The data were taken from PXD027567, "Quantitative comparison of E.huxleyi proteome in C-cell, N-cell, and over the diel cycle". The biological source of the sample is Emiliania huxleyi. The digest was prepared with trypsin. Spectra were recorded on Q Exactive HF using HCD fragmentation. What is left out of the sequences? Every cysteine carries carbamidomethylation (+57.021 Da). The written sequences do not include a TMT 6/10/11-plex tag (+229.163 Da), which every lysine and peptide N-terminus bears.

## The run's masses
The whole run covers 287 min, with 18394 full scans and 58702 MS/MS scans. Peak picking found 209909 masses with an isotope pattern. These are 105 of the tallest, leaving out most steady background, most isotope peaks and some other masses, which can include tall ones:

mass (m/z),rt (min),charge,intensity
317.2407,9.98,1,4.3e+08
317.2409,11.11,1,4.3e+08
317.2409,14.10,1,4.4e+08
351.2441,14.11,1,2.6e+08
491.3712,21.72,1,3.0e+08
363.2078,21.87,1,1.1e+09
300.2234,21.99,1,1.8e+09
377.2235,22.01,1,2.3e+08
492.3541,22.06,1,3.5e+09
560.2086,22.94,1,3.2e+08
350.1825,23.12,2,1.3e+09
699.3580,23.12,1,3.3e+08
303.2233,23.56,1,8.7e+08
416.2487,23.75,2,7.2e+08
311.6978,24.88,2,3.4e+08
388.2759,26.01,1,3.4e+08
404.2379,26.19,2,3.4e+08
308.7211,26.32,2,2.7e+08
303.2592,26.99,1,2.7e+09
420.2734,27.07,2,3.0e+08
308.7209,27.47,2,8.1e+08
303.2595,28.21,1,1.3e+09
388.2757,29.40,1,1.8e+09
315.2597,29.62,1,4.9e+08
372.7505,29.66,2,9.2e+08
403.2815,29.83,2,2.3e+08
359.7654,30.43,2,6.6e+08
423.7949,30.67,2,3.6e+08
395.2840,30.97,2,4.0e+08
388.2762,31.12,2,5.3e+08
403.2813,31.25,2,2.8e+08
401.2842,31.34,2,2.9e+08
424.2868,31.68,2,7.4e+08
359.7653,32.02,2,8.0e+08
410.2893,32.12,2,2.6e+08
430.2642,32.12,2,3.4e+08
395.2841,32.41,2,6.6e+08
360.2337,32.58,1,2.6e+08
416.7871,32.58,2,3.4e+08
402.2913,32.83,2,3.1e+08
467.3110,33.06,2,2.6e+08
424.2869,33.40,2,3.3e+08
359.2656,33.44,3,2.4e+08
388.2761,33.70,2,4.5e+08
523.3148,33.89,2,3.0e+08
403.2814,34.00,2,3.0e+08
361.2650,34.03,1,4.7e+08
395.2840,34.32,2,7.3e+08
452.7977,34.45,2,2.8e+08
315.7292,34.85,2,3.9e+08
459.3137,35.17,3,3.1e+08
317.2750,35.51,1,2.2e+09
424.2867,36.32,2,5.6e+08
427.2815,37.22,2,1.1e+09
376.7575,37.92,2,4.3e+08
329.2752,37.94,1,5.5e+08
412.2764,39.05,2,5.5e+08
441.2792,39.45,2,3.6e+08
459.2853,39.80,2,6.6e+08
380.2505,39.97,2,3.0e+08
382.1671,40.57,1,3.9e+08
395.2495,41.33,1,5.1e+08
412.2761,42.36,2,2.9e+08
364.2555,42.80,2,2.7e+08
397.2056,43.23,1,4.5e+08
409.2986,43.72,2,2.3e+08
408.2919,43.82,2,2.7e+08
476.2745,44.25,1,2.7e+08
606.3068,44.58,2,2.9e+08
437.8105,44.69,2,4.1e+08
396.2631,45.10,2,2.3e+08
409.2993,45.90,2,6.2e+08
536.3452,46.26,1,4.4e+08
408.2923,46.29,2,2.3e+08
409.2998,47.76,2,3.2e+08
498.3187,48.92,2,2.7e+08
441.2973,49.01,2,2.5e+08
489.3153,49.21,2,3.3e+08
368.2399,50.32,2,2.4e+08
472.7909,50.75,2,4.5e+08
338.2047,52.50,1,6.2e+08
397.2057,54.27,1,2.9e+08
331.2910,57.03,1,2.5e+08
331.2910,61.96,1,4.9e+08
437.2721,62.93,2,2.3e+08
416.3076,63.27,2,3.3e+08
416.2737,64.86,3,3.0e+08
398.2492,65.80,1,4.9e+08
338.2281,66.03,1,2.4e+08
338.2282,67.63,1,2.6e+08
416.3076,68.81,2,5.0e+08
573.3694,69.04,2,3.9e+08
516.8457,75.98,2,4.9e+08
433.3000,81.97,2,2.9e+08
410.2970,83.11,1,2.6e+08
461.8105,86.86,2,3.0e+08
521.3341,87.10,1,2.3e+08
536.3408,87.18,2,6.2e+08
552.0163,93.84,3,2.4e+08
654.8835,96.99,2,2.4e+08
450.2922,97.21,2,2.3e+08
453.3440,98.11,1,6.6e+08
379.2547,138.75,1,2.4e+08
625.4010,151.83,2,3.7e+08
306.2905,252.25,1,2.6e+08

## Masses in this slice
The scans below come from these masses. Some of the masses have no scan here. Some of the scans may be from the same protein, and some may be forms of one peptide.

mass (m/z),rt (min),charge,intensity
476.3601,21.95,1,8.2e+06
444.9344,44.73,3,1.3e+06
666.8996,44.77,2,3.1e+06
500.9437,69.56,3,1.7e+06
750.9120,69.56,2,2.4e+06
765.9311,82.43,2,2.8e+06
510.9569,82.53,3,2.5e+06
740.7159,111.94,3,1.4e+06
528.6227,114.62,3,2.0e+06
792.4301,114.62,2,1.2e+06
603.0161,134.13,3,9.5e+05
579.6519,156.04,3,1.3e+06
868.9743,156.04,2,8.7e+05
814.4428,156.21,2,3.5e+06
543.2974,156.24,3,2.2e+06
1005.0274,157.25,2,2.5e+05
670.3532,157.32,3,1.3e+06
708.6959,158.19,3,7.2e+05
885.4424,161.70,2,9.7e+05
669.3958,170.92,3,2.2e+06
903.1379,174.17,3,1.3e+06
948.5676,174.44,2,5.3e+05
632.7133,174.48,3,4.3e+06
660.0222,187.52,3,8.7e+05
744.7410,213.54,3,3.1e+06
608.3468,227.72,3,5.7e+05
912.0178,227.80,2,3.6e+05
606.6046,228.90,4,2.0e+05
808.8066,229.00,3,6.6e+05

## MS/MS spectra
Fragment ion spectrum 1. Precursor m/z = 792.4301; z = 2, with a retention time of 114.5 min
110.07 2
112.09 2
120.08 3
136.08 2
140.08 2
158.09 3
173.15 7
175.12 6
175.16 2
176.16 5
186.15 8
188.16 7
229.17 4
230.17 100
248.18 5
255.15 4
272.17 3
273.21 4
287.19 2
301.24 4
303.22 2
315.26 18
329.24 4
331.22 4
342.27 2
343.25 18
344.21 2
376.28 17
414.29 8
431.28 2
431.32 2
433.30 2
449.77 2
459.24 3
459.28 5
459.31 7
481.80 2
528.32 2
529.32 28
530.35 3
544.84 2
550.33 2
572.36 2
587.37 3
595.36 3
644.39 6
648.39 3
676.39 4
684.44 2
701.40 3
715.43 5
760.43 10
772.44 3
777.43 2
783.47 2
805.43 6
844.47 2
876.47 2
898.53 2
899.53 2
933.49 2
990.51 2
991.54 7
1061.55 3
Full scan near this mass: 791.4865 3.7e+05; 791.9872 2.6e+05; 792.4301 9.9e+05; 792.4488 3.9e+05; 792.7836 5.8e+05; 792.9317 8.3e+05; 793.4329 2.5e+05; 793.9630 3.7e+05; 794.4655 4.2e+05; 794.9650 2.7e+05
What each peak is:
- immonium F, 120.08
- intact tag, 230.17
- a1, 315.26
- b1, 343.25
- y1, 376.28
- b2, 414.29
- y2-CH4SO, 459.31
- b3, 529.32
- y3-CH4SO, 530.35
- y4-CH4SO, 587.37
- y5-CH4SO, 644.39
- a4, 648.39
- b4, 676.39
- y6-CH4SO, 715.43
- p-CH4SO^2+, 760.43
- a5, 777.43
- b5, 805.43
- y7-CH4SO, 844.47
- b6, 876.47
- b7, 933.49
- b8, 990.51
- y8-CH4SO, 991.54
- b9, 1061.55
Peptide candidates:
  IADFEAGGAM[Oxidation]K - 99%

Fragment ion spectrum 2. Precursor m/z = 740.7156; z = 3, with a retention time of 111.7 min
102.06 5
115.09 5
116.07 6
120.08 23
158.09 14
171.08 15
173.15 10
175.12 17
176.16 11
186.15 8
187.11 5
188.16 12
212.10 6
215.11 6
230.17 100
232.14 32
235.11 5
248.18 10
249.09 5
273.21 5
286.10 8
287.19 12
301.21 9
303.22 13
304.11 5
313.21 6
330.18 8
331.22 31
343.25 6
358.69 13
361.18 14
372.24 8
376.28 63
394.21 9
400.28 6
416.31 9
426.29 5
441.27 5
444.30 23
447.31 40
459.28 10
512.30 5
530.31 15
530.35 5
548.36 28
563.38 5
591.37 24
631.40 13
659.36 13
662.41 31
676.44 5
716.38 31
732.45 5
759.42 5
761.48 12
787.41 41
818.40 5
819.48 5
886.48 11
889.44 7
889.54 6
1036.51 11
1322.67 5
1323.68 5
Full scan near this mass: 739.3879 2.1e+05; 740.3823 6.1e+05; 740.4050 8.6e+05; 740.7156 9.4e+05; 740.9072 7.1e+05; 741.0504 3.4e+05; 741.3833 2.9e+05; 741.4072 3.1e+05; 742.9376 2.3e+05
What each peak is:
- immonium E, 102.06
- immonium F, 120.08
- intact tag, 230.17
- a1, 273.21
- internal STD-H2O, 286.10
- b1, 301.21
- internal STD, 304.11
- b2, 372.24
- y1, 376.28
- b3-H2O, 441.27
- y2, 447.31
- b3, 459.28
- b4-H2O, 512.30
- b4, 530.31
- y3-H2O, 530.35
- y3, 548.36
- y4-CH4SO, 631.40
- b5, 659.36
- b6, 716.38
- y5-CH4SO, 732.45
- a7, 759.42
- b7, 787.41
- y6-CH4SO, 819.48
- b8, 886.48
Peptide candidates:
  AASAEGAVSTDFSTM[Oxidation]TAK as its M+1 isotope - 99%

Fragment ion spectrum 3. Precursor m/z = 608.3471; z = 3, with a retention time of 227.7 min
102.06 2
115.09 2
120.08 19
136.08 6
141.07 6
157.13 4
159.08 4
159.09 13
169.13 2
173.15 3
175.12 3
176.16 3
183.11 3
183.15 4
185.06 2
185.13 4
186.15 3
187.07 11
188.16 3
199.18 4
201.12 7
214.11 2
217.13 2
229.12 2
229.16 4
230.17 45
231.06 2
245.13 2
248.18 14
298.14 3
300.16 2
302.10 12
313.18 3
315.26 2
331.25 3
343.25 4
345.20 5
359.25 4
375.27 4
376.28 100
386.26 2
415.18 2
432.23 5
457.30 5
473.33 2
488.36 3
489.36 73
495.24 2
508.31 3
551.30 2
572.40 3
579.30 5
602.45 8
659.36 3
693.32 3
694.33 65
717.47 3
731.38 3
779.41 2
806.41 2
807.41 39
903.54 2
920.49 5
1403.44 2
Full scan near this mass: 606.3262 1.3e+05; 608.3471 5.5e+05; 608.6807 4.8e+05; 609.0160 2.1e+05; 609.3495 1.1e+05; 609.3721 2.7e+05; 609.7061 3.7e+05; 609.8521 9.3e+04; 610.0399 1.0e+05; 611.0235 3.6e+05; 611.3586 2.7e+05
What each peak is:
- immonium F, 120.08
- internal IA-CO, 157.13
- internal AD-CO, 159.08
- internal IA, 185.13
- internal AD, 187.07
- internal DL-CO, 201.12
- internal DL, 229.12
- intact tag, 230.17
- internal DD, 231.06
- internal IAD, 300.16
- internal ADD, 302.10
- b1, 345.20
- y1-NH3, 359.25
- y1, 376.28
- internal IADD, 415.18
- b2, 432.23
- y2, 489.36
- a3, 551.30
- b3, 579.30
- y3, 602.45
- b4, 694.33
- y4, 717.47
- a5, 779.41
- b5, 807.41
- y6, 903.54
- b6, 920.49
Peptide candidates:
  DSFDLIADDLLK - 99%

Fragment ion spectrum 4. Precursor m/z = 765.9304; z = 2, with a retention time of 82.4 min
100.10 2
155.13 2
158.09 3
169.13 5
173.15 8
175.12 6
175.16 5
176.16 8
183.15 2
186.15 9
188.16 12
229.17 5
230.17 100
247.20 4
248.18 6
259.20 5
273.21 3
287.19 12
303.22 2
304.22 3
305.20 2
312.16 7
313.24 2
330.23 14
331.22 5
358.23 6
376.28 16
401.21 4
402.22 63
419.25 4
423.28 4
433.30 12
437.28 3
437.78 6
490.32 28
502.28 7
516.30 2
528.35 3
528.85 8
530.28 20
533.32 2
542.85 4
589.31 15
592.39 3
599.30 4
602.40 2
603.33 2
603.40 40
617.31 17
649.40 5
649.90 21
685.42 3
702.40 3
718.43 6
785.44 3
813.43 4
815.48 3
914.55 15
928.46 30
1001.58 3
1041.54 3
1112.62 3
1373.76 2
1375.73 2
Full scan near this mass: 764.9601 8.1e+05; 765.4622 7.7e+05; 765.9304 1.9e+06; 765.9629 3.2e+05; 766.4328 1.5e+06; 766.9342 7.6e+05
What each peak is:
- intact tag, 230.17
- a1, 259.20
- b1, 287.19
- internal PVD, 312.16
- y1, 376.28
- b2, 402.22
- y2, 433.30
- y3, 490.32
- a3, 502.28
- b3, 530.28
- a4, 589.31
- b4-H2O, 599.30
- y4, 603.40
- b4, 617.31
- y5, 718.43
- a6, 785.44
- b6, 813.43
- y7, 914.55
- b7, 928.46
- y8, 1001.58
- b8, 1041.54
- y9-NH3, 1112.62
Peptide candidates:
  GDQSPVDIGGK - 99%

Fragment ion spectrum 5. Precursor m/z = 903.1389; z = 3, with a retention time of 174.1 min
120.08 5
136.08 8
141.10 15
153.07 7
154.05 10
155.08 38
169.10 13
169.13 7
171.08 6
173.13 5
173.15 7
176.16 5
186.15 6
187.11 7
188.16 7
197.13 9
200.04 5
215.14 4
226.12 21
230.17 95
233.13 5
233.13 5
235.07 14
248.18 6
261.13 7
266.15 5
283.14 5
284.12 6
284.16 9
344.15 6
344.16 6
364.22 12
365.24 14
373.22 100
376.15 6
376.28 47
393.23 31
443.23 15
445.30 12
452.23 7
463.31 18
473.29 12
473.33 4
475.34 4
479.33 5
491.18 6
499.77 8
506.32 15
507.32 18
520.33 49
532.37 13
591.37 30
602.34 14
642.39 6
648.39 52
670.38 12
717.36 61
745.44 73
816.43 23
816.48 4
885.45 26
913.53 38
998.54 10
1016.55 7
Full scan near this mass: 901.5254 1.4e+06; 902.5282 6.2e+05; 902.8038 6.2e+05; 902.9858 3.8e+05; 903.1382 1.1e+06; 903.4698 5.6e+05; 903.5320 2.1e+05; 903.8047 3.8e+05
What each peak is:
- internal PA-CO, 141.10
- internal PG, 155.08
- internal PA, 169.10
- internal VP-CO, 169.13
- internal SV, 187.11
- internal VP, 197.13
- internal LT, 215.14
- internal APG, 226.12
- intact tag, 230.17
- internal M[Oxidation]L-CO, 233.13
- internal SM[Oxidation], 235.07
- internal M[Oxidation]L, 261.13
- internal PAP, 266.15
- internal PGAG, 283.14
- internal VED, 344.15
- y6-H2O^2+, 364.22
- y6^2+, 373.22
- internal M[Oxidation]LD, 376.15
- y1, 376.28
- a3, 445.30
- y2, 463.31
- b3, 473.29
- internal M[Oxidation]LDD, 491.18
- y3, 520.33
- y4, 591.37
- b4, 602.34
- y5, 648.39
- b5, 717.36
- y6, 745.44
- b6, 816.43
- y7, 816.48
- b7-H2O, 885.45
- y8, 913.53
- b8-H2O, 998.54
- b8, 1016.55
Peptide candidates:
  GSVEDVSLTSM[Oxidation]LDDVPAPGAGSK as its M+1 isotope - 99%

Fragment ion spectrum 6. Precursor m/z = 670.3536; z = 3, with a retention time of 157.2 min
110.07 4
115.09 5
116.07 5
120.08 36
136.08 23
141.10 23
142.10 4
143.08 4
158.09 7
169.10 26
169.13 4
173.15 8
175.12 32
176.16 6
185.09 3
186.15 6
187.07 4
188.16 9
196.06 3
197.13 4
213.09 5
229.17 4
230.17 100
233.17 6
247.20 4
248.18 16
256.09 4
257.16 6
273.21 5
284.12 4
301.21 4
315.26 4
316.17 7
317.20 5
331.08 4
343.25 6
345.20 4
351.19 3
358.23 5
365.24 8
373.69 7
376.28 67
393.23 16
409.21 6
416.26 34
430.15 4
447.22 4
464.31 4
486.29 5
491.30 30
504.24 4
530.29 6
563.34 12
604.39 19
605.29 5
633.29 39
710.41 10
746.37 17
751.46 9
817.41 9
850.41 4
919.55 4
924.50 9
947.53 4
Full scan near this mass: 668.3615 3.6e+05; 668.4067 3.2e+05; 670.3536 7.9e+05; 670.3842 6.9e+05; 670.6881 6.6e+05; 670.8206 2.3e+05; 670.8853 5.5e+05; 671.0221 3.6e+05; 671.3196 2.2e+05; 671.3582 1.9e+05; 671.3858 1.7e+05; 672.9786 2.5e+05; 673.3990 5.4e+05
What each peak is:
- immonium F, 120.08
- intact tag, 230.17
- internal DPA, 284.12
- internal PAF, 316.17
- y1, 376.28
- b2, 447.22
- y2, 491.30
- b3, 504.24
- y3, 604.39
- a4, 605.29
- b4, 633.29
- b5, 746.37
- y4, 751.46
- b6, 817.41
- y6, 919.55
Peptide candidates:
  GCGELAASDPAFLDK - 99%
Further peaks fit a co-eluting peptide: YVAFVDAAVR, charge 2, m/z 670.38; its peaks: y1 175.12, y4 416.26, b3 563.34, b4 710.41, b6 924.50, y9 947.53

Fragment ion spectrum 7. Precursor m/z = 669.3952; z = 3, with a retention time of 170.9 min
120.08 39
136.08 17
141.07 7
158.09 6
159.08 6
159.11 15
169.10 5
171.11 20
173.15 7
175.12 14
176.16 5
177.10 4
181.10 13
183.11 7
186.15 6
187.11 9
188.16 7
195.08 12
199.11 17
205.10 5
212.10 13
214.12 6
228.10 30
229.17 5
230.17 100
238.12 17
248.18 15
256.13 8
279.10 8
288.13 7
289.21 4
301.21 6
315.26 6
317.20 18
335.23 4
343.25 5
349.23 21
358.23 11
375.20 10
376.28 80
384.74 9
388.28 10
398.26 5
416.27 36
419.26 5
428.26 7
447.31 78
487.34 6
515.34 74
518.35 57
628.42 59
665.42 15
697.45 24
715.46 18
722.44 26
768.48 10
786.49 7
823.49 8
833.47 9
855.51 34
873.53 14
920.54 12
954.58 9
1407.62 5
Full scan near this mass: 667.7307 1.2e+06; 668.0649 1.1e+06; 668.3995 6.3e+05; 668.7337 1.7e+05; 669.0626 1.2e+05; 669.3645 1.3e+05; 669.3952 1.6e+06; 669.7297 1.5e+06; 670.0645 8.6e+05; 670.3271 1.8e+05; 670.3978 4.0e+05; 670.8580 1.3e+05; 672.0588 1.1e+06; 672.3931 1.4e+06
What each peak is:
- immonium F, 120.08
- internal SA-H2O, 141.07
- internal SA, 159.08
- internal SV-CO, 159.11
- internal SV-H2O, 169.10
- internal PT-CO, 171.11
- internal GF-CO, 177.10
- internal PT-H2O, 181.10
- internal SV, 187.11
- internal PT, 199.11
- internal GF, 205.10
- internal NP, 212.10
- internal VN, 214.12
- intact tag, 230.17
- internal PTG-H2O, 238.12
- internal PTG, 256.13
- a1, 289.21
- b1, 317.20
- y1, 376.28
- a2, 388.28
- b2-H2O, 398.26
- b2, 416.27
- y2, 447.31
- a3, 487.34
- b3, 515.34
- y3, 518.35
- b4, 628.42
- y4, 665.42
- b5-H2O, 697.45
- b5, 715.46
- y5, 722.44
- b6-H2O, 768.48
- b6, 786.49
- y6, 823.49
- b7-H2O, 855.51
- b7, 873.53
- y7, 920.54
- b8-H2O, 954.58
Peptide candidates:
  SVVLSASVNPTGFAAK - 99%

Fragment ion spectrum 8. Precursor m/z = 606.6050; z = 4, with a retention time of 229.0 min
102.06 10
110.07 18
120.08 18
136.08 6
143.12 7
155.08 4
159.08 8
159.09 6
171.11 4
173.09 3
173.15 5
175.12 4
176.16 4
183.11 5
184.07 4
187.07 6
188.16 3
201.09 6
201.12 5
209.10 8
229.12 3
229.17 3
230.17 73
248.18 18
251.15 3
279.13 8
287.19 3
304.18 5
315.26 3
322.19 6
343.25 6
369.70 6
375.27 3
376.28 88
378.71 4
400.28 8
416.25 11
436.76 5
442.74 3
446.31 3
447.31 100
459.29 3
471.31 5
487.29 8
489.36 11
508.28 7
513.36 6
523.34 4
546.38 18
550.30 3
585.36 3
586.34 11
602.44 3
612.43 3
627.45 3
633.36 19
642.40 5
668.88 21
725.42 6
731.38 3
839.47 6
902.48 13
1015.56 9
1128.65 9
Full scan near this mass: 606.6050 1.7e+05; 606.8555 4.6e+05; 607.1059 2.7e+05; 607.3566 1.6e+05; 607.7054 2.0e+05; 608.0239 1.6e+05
What each peak is:
- immonium E, 102.06
- immonium H, 110.07
- internal VA-CO, 143.12
- internal AD-CO, 159.08
- internal VA, 171.11
- internal AE-CO, 173.09
- internal AD, 187.07
- internal AE, 201.09
- internal ID-CO, 201.12
- internal HA, 209.10
- internal ID, 229.12
- intact tag, 230.17
- internal IH, 251.15
- b1, 287.19
- internal IHA, 322.19
- y1, 376.28
- b2, 400.28
- y2, 447.31
- b3, 471.31
- y3, 546.38
- b4, 586.34
- b10^2+, 633.36
- b11^2+, 668.88
- b12^2+, 725.42
- b14^2+, 839.47
- b7, 902.48
- b8, 1015.56
- b9, 1128.65
Peptide candidates:
  GLADSTQIIHALIDAEVAK - 99%

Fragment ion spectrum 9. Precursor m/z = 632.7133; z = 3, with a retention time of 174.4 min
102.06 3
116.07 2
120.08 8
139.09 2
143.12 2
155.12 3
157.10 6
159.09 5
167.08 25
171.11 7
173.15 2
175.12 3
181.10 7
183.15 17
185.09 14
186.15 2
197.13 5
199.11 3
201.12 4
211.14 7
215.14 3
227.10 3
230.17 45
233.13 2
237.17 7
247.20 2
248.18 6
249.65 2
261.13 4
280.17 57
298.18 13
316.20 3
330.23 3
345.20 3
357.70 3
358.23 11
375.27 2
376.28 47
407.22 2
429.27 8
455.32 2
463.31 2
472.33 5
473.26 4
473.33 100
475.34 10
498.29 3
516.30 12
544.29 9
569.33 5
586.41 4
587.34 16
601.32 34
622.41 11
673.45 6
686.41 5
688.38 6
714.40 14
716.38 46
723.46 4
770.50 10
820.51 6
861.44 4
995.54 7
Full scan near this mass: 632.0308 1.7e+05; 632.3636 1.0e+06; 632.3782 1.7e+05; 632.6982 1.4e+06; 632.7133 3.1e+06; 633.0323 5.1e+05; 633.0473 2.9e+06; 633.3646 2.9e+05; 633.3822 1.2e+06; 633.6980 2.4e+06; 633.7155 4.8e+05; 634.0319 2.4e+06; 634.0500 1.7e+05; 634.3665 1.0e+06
What each peak is:
- immonium E, 102.06
- internal PS-CO, 157.10
- internal PS-H2O, 167.08
- internal PL-CO, 183.15
- internal PS, 185.09
- internal EP-CO, 199.11
- internal LS, 201.12
- internal PL, 211.14
- internal EP, 227.10
- intact tag, 230.17
- y2^2+, 237.17
- internal PLS-H2O, 280.17
- internal PLS, 298.18
- a1, 330.23
- b1, 358.23
- y1, 376.28
- b2, 429.27
- y2-H2O, 455.32
- y2, 473.33
- b3-H2O, 498.29
- b3, 516.30
- b4-H2O, 569.33
- y3, 586.41
- b4, 587.34
- y4, 673.45
- a5, 688.38
- b5, 716.38
- y5, 770.50
- b8-H2O, 995.54
Peptide candidates:
  QASAEPLSLPSLPK - 99%

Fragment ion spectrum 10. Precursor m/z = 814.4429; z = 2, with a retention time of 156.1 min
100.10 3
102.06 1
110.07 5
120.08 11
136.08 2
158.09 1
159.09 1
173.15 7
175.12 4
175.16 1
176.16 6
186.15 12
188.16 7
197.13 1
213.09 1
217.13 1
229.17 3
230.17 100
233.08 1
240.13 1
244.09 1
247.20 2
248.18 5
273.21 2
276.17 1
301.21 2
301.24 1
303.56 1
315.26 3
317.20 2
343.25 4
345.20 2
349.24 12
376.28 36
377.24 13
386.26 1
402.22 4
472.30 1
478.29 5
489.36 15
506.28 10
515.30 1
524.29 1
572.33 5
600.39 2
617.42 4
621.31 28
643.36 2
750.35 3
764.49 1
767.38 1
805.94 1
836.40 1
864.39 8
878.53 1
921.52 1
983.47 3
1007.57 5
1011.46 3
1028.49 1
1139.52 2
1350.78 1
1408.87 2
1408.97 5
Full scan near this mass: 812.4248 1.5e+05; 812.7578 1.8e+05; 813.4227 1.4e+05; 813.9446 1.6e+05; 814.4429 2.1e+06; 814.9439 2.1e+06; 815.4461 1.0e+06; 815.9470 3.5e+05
What each peak is:
- immonium E, 102.06
- immonium F, 120.08
- intact tag, 230.17
- internal EN, 244.09
- a1, 349.24
- y1, 376.28
- b1, 377.24
- a2, 478.29
- y2, 489.36
- b2, 506.28
- y3-NH3, 600.39
- y3, 617.42
- b3, 621.31
- b4, 750.35
- y4, 764.49
- a5, 836.40
- b5, 864.39
- y5, 878.53
- a6, 983.47
- y6, 1007.57
- b6, 1011.46
- b7, 1139.52
Peptide candidates:
  FEDENFQLK - 99%

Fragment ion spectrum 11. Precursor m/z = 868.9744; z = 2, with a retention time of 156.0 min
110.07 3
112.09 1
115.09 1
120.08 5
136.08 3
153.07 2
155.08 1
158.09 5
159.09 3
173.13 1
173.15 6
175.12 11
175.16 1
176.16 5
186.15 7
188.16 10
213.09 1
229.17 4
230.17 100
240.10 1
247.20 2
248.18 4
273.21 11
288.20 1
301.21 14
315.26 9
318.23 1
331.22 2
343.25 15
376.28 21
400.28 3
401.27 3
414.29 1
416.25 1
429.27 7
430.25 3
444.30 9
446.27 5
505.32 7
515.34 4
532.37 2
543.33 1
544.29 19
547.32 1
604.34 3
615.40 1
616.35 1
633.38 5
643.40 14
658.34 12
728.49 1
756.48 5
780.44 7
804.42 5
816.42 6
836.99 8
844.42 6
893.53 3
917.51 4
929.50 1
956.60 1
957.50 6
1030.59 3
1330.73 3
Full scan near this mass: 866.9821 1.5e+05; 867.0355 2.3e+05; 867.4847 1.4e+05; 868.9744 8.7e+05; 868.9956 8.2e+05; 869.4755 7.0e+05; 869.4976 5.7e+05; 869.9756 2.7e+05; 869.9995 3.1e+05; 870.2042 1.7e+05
What each peak is:
- immonium F, 120.08
- immonium W, 159.09
- intact tag, 230.17
- a1, 273.21
- b1, 301.21
- y1, 376.28
- a2, 401.27
- b2, 429.27
- y2, 505.32
- b3, 544.29
- y3-NH3, 616.35
- y3, 633.38
- b4, 658.34
- y4, 780.44
- a5, 816.42
- b5, 844.42
- y5, 893.53
- a6, 929.50
- b6, 957.50
Peptide candidates:
  AQDNWIFQEK - 99%

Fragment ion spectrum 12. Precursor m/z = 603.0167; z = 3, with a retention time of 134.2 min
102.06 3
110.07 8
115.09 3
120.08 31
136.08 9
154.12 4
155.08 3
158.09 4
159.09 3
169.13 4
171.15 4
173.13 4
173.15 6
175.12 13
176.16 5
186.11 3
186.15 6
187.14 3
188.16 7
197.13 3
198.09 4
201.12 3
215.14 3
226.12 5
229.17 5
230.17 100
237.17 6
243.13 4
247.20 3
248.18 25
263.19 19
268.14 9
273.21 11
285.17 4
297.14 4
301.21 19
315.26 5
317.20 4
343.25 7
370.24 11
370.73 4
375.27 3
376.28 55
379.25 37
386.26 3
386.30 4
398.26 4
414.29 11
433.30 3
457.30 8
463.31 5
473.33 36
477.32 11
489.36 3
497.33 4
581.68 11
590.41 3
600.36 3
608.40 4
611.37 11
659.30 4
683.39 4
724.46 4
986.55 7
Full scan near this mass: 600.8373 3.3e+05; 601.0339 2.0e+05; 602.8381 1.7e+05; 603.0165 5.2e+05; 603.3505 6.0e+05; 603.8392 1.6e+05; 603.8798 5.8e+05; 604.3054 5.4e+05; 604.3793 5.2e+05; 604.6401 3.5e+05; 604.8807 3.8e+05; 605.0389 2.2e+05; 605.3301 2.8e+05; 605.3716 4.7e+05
What each peak is: no assignments
Peptide candidates: not identified

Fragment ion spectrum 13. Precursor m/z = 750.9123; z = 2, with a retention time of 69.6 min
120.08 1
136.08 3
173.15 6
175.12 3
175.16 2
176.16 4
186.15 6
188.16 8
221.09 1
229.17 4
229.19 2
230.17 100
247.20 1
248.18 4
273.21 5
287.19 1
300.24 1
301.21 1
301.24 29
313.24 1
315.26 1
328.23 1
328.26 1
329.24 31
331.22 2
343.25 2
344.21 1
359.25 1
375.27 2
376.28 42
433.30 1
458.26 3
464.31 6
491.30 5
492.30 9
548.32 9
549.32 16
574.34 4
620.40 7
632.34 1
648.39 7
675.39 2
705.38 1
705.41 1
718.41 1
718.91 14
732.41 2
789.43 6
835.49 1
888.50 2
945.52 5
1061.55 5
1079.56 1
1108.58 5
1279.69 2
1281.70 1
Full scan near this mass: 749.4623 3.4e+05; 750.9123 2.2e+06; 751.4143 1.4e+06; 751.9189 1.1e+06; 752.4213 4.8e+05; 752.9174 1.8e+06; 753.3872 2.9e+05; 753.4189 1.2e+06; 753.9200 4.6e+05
What each peak is:
- immonium Y, 136.08
- intact tag, 230.17
- a1, 301.24
- b1, 329.24
- y1-NH3, 359.25
- y1, 376.28
- a2, 464.31
- y2, 491.30
- b2, 492.30
- b3, 549.32
- y3-CH4SO, 574.34
- a4, 620.40
- b4, 648.39
- y4-CH4SO, 675.39
- b5, 705.41
- p-CH4SO^2+, 718.91
- y5-CH4SO, 732.41
- y6-CH4SO, 789.43
- y7-CH4SO, 888.50
- y8-CH4SO, 945.52
- b9-CH4SO, 1061.55
- y9-CH4SO, 1108.58
Peptide candidates:
  VYGVGGTM[Oxidation]DK - 99%

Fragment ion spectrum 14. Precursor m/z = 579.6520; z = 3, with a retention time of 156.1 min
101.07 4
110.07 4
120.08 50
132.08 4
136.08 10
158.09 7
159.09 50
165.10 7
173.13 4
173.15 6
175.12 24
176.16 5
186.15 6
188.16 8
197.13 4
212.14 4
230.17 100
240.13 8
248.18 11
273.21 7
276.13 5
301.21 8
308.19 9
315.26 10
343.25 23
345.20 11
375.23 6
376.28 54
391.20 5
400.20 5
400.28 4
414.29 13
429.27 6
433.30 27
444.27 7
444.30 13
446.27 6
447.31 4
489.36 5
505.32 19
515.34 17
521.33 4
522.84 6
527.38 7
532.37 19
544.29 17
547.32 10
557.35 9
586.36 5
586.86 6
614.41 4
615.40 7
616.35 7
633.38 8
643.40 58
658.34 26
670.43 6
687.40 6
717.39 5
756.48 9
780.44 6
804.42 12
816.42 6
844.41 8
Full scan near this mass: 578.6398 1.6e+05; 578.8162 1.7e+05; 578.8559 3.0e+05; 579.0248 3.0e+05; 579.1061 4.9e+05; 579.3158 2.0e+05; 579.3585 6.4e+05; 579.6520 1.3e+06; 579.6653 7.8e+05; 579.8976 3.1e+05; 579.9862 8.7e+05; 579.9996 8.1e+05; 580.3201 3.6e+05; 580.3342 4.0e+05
The same neutral mass as scan 11, in a different charge state and at about the same time. Recurring here: scan 11's b2, b3, b4, b5, y1, y2, y3 and y4.
What each peak is:
- immonium Q, 101.07
- immonium F, 120.08
- immonium W, 159.09
- intact tag, 230.17
- a1, 273.21
- b1, 301.21
- y3-H2O^2+, 308.19
- y1, 376.28
- b2, 429.27
- y2, 505.32
- b3, 544.29
- y3-NH3, 616.35
- y3, 633.38
- b4, 658.34
- y4, 780.44
- a5, 816.42
- b5, 844.41
Peptide candidates:
  AQDNWIFQEK - 99%
Further peaks fit a co-eluting peptide: LTAQIISSM[Oxidation]TASLR, charge 3, m/z 579.67; its peaks: y1 175.12, y3 375.23, b2 444.30, y4 446.27, b3 515.34, y5 547.32, b4 643.40, b5 756.48

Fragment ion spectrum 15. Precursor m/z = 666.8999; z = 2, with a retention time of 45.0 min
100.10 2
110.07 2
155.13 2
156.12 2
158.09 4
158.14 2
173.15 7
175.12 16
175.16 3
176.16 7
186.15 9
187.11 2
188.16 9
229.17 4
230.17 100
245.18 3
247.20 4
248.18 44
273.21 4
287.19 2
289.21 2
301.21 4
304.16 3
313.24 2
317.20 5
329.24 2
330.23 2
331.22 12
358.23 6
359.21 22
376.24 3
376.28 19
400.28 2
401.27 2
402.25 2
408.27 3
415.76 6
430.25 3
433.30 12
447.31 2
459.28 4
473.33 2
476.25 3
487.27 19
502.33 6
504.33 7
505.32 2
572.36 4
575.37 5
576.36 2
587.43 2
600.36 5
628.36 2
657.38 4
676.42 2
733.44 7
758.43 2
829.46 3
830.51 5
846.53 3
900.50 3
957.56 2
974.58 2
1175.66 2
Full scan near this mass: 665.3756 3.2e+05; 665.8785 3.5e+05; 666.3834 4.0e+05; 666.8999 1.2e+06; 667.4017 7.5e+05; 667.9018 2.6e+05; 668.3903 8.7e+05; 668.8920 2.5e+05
What each peak is:
- intact tag, 230.17
- a1, 331.22
- b1, 359.21
- y1, 376.28
- y2, 433.30
- a2, 459.28
- b2, 487.27
- y3, 504.33
- a3, 572.36
- y4, 575.37
- b3, 600.36
- b4, 657.38
- y5, 676.42
- y6, 733.44
- b5, 758.43
- b6, 829.46
- y7, 846.53
- b7, 900.50
- y8-NH3, 957.56
- y8, 974.58
Peptide candidates:
  EQLGTAAGK - 99%

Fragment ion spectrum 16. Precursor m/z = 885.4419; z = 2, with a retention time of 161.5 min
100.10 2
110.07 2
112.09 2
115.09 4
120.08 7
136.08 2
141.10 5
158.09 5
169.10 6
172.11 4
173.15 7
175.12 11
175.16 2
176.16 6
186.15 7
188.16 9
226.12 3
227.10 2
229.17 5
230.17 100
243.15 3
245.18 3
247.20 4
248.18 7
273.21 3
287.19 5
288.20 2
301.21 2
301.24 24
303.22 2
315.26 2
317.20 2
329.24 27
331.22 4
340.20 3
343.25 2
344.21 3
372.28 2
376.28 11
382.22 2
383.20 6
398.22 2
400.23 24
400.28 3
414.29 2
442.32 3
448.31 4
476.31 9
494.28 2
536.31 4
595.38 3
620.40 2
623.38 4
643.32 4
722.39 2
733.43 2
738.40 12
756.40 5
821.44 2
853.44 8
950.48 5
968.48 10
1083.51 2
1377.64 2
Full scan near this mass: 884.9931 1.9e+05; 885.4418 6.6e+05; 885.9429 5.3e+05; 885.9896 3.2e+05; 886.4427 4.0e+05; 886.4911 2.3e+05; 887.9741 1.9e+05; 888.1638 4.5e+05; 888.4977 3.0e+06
What each peak is:
- immonium R-NH3, 112.09
- immonium F, 120.08
- y1-NH3, 158.09
- y1, 175.12
- internal PAG, 226.12
- intact tag, 230.17
- a1, 301.24
- b1, 329.24
- y4-H2O, 382.22
- y4-NH3, 383.20
- y4, 400.23
- a2, 448.31
- b2, 476.31
- a3, 595.38
- b3, 623.38
- y7, 643.32
- b4, 738.40
- y8, 756.40
- b5-CH4SO, 821.44
- p-CH4SO^2+, 853.44
- b6-CH4SO, 950.48
- y10-CH4SO, 968.48
- y11-CH4SO, 1083.51
- y13-CH4SO, 1377.64
Peptide candidates:
  VFFDM[Oxidation]EIGGEPAGR - 99%

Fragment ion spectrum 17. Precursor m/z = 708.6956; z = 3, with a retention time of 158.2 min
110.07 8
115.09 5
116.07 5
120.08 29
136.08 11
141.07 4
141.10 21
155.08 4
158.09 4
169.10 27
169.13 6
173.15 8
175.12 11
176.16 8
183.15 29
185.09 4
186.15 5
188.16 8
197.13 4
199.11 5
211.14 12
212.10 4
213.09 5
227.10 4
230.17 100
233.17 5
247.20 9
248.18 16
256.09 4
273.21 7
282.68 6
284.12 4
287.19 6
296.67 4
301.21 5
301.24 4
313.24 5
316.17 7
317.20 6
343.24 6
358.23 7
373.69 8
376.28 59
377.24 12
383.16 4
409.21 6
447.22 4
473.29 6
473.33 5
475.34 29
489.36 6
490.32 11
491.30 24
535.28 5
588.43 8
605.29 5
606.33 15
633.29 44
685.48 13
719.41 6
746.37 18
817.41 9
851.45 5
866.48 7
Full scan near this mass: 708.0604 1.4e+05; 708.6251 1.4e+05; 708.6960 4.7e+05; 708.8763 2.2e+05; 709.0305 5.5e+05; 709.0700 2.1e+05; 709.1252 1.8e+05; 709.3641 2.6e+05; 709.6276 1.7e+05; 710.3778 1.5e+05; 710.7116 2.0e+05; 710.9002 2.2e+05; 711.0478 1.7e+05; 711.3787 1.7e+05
Relative to scan 6, the neutral mass is about 115.03 Da heavier. Recurring here: that scan's b2, b4, b5 and b6. Shifted by that mass: that scan's y1 to 491.30 (y2 here), y2 to 606.33 (y3 here), y3 to 719.41 (y4 here), y4 to 866.48 (y5 here).
What each peak is:
- immonium F, 120.08
- intact tag, 230.17
- internal DPA, 284.12
- b1, 287.19
- internal PAF, 316.17
- b2, 447.22
- y2-H2O, 473.29
- y2, 491.30
- a4, 605.29
- y3, 606.33
- b4, 633.29
- y4, 719.41
- b5, 746.37
- b6, 817.41
- y5, 866.48
Peptide candidates:
  GCGELAASDPAFLDKD - 99%

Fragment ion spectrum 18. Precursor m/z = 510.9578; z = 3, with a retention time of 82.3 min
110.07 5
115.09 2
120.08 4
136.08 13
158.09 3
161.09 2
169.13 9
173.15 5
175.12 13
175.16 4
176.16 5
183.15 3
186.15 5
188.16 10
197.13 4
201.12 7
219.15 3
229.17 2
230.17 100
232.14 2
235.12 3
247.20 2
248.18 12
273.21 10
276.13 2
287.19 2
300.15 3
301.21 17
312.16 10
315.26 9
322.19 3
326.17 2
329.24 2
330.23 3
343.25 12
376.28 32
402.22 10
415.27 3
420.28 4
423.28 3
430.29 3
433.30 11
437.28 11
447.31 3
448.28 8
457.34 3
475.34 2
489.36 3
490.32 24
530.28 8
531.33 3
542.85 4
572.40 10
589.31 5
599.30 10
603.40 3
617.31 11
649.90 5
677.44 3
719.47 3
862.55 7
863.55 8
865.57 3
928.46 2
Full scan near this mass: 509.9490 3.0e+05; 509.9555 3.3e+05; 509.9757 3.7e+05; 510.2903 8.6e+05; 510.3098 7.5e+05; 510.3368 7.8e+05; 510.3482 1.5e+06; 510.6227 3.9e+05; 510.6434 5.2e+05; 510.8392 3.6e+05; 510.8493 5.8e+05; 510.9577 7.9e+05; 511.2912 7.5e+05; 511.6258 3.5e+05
The same neutral mass as scan 4, in a different charge state and at about the same time. Shared peaks include that scan's b2, b3, b4, b7, y1, y2, y3 and y4.
What each peak is:
- intact tag, 230.17
- b1, 287.19
- internal PVD, 312.16
- y1, 376.28
- b2, 402.22
- y2, 433.30
- y3, 490.32
- b3, 530.28
- a4, 589.31
- b4-H2O, 599.30
- y4, 603.40
- b4, 617.31
- b7, 928.46
Peptide candidates:
  GDQSPVDIGGK - 99%

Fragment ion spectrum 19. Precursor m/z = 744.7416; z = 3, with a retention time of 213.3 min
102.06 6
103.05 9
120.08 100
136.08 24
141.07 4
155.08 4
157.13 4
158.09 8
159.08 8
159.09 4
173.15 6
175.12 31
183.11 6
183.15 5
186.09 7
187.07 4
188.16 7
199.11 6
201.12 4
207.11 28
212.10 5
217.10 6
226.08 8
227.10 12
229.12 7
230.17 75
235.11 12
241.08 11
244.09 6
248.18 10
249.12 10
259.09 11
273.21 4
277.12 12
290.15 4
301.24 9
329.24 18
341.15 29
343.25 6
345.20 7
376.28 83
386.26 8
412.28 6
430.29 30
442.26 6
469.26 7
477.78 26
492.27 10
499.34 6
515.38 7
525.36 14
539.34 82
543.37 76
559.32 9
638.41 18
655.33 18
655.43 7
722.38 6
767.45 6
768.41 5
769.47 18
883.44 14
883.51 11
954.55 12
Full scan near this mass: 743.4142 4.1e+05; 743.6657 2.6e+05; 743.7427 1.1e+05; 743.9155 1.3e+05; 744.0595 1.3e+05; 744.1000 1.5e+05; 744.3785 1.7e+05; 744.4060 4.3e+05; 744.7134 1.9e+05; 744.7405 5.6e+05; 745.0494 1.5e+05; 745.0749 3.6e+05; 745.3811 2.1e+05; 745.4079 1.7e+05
What each peak is: no assignments
Peptide candidates: unknown

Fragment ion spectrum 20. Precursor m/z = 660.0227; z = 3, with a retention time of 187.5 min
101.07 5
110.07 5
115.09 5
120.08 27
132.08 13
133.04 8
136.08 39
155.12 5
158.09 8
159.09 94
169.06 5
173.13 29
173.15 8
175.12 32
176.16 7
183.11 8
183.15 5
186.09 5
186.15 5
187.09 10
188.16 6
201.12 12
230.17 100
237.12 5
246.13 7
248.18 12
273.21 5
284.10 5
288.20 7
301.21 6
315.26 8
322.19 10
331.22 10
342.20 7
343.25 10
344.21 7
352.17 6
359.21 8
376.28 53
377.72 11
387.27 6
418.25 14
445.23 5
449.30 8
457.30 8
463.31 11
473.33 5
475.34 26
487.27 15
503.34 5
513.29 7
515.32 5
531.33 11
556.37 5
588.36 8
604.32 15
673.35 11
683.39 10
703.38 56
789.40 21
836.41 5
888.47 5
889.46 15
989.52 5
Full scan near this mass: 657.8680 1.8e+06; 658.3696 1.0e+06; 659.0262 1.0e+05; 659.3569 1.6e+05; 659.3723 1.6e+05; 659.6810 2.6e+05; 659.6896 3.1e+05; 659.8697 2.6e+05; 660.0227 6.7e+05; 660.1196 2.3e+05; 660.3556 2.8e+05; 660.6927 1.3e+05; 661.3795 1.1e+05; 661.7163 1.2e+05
What each peak is:
- immonium Q, 101.07
- immonium C(cam), 133.04
- y1-NH3, 158.09
- immonium W, 159.09
- y1, 175.12
- intact tag, 230.17
- y2, 288.20
- b1, 331.22
- y3, 387.27
- b2, 418.25
- a3, 503.34
- b3, 531.33
- b4, 588.36
- y5, 604.32
- b5, 703.38
- y7, 789.40
- y8, 888.47
- b6, 889.46
- y9, 989.52
Peptide candidates:
  TSIGDWVTVGQGCVLR as its M+1 isotope - 99%

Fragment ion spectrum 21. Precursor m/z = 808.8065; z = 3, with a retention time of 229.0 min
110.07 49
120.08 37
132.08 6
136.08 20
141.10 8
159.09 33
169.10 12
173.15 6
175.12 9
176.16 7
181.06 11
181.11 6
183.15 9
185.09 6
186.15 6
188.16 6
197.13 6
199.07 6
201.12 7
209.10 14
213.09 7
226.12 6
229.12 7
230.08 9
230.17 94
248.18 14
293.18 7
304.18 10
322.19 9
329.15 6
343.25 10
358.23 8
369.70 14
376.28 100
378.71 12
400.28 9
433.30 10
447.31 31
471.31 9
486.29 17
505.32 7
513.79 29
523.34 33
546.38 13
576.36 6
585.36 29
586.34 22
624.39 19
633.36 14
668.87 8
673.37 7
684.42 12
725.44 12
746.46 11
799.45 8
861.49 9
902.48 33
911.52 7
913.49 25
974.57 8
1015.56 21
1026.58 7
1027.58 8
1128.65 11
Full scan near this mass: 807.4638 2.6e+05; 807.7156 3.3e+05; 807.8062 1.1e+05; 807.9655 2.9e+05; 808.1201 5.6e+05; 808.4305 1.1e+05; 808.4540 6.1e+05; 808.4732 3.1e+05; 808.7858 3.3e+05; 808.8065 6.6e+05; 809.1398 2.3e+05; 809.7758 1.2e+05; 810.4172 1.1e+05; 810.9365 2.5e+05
What each peak is:
- immonium H, 110.07
- intact tag, 230.17
- internal IHA, 322.19
- y1, 376.28
- b2, 400.28
- y2, 447.31
- b3, 471.31
- y3, 546.38
- b4, 586.34
- b10^2+, 633.36
- b11^2+, 668.87
- b5, 673.37
- y5, 746.46
- y6, 861.49
- b7, 902.48
- y7, 974.57
- b8, 1015.56
- b9, 1128.65
Peptide candidates:
  GLADSTQIIHALIDAEVAK as its M+1 isotope - 99%

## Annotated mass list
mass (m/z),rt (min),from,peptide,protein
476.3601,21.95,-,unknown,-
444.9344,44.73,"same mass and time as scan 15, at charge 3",EQLGTAAGK,Gamma carbonic anhydrase (R1DUX3)
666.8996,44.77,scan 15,EQLGTAAGK,Gamma carbonic anhydrase (R1DUX3)
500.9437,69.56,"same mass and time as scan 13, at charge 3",VYGVGGTM[Oxidation]DK,Peptidyl-prolyl cis-trans isomerase (A0A7S3WK47)
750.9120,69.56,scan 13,VYGVGGTM[Oxidation]DK,Peptidyl-prolyl cis-trans isomerase (A0A7S3WK47)
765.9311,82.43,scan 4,GDQSPVDIGGK,Gamma carbonic anhydrase (R1DUX3)
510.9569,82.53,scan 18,GDQSPVDIGGK,Gamma carbonic anhydrase (R1DUX3)
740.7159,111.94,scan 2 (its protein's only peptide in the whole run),AASAEGAVSTDFSTM[Oxidation]TAK as its M+1 isotope,Uncharacterized protein (A0A7S3TN04) (rests on one peptide)
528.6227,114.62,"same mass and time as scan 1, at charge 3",IADFEAGGAM[Oxidation]K,Peptidyl-prolyl cis-trans isomerase (A0A7S3WK47)
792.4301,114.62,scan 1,IADFEAGGAM[Oxidation]K,Peptidyl-prolyl cis-trans isomerase (A0A7S3WK47)
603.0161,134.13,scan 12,unknown,-
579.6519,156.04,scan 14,AQDNWIFQEK,Gamma carbonic anhydrase (R1DUX3)
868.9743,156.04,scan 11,AQDNWIFQEK,Gamma carbonic anhydrase (R1DUX3)
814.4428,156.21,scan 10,FEDENFQLK,Peptidyl-prolyl cis-trans isomerase (A0A7S3WK47)
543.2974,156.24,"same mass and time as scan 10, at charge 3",FEDENFQLK,Peptidyl-prolyl cis-trans isomerase (A0A7S3WK47)
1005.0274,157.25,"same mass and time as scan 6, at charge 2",GCGELAASDPAFLDK,Peptidyl-prolyl cis-trans isomerase (A0A7S3WK47)
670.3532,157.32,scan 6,GCGELAASDPAFLDK,Peptidyl-prolyl cis-trans isomerase (A0A7S3WK47)
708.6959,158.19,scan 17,GCGELAASDPAFLDKD,Peptidyl-prolyl cis-trans isomerase (A0A7S3WK47)
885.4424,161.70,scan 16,VFFDM[Oxidation]EIGGEPAGR,Peptidyl-prolyl cis-trans isomerase (A0A7S3WK47)
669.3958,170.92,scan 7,SVVLSASVNPTGFAAK,Gamma carbonic anhydrase (R1DUX3)
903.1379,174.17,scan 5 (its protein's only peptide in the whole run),GSVEDVSLTSM[Oxidation]LDDVPAPGAGSK as its M+1 isotope,Uncharacterized protein (A0A7S3TN04) (rests on one peptide)
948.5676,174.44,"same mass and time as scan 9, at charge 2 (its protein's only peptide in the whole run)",QASAEPLSLPSLPK,Uncharacterized protein (A0A7S3TN04) (rests on one peptide)
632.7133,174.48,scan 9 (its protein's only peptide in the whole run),QASAEPLSLPSLPK,Uncharacterized protein (A0A7S3TN04) (rests on one peptide)
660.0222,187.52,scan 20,TSIGDWVTVGQGCVLR as its M+1 isotope,Gamma carbonic anhydrase (R1DUX3)
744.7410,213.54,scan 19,unknown,-
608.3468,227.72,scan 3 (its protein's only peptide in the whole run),DSFDLIADDLLK,Uncharacterized protein (R1E271) (rests on one peptide)
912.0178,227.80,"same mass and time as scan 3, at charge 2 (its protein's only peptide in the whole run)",DSFDLIADDLLK,Uncharacterized protein (R1E271) (rests on one peptide)
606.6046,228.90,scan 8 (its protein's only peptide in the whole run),GLADSTQIIHALIDAEVAK,Phospholipase/carboxylesterase/thioesterase domain-containing protein (A0A7S3W0A6) (rests on one peptide)
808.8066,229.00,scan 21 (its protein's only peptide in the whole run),GLADSTQIIHALIDAEVAK as its M+1 isotope,Phospholipase/carboxylesterase/thioesterase domain-containing protein (A0A7S3W0A6) (rests on one peptide)

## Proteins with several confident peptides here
- Scans 1, 6, 10, 13, 16 and 17: 6 peptides of Peptidyl-prolyl cis-trans isomerase (EHUX00137_LOCUS24879, A0A7S3WK47). These scans cover residues 36-46, 63-72, 82-95, 159-167 and 236-251 of its 251 residues.
- Scans 2, 5 and 9: 3 peptides of Uncharacterized protein (EHUX00137_LOCUS40358, A0A7S3TN04). These scans cover residues 77-99, 120-137 and 151-164 of its 166 residues.
- Scans 4, 7, 11, 14, 15, 18 and 20: 5 peptides of Gamma carbonic anhydrase (Gamma_CA_1, R1DUX3). These scans cover residues 26-35, 84-94, 101-132 and 226-234 of its 235 residues.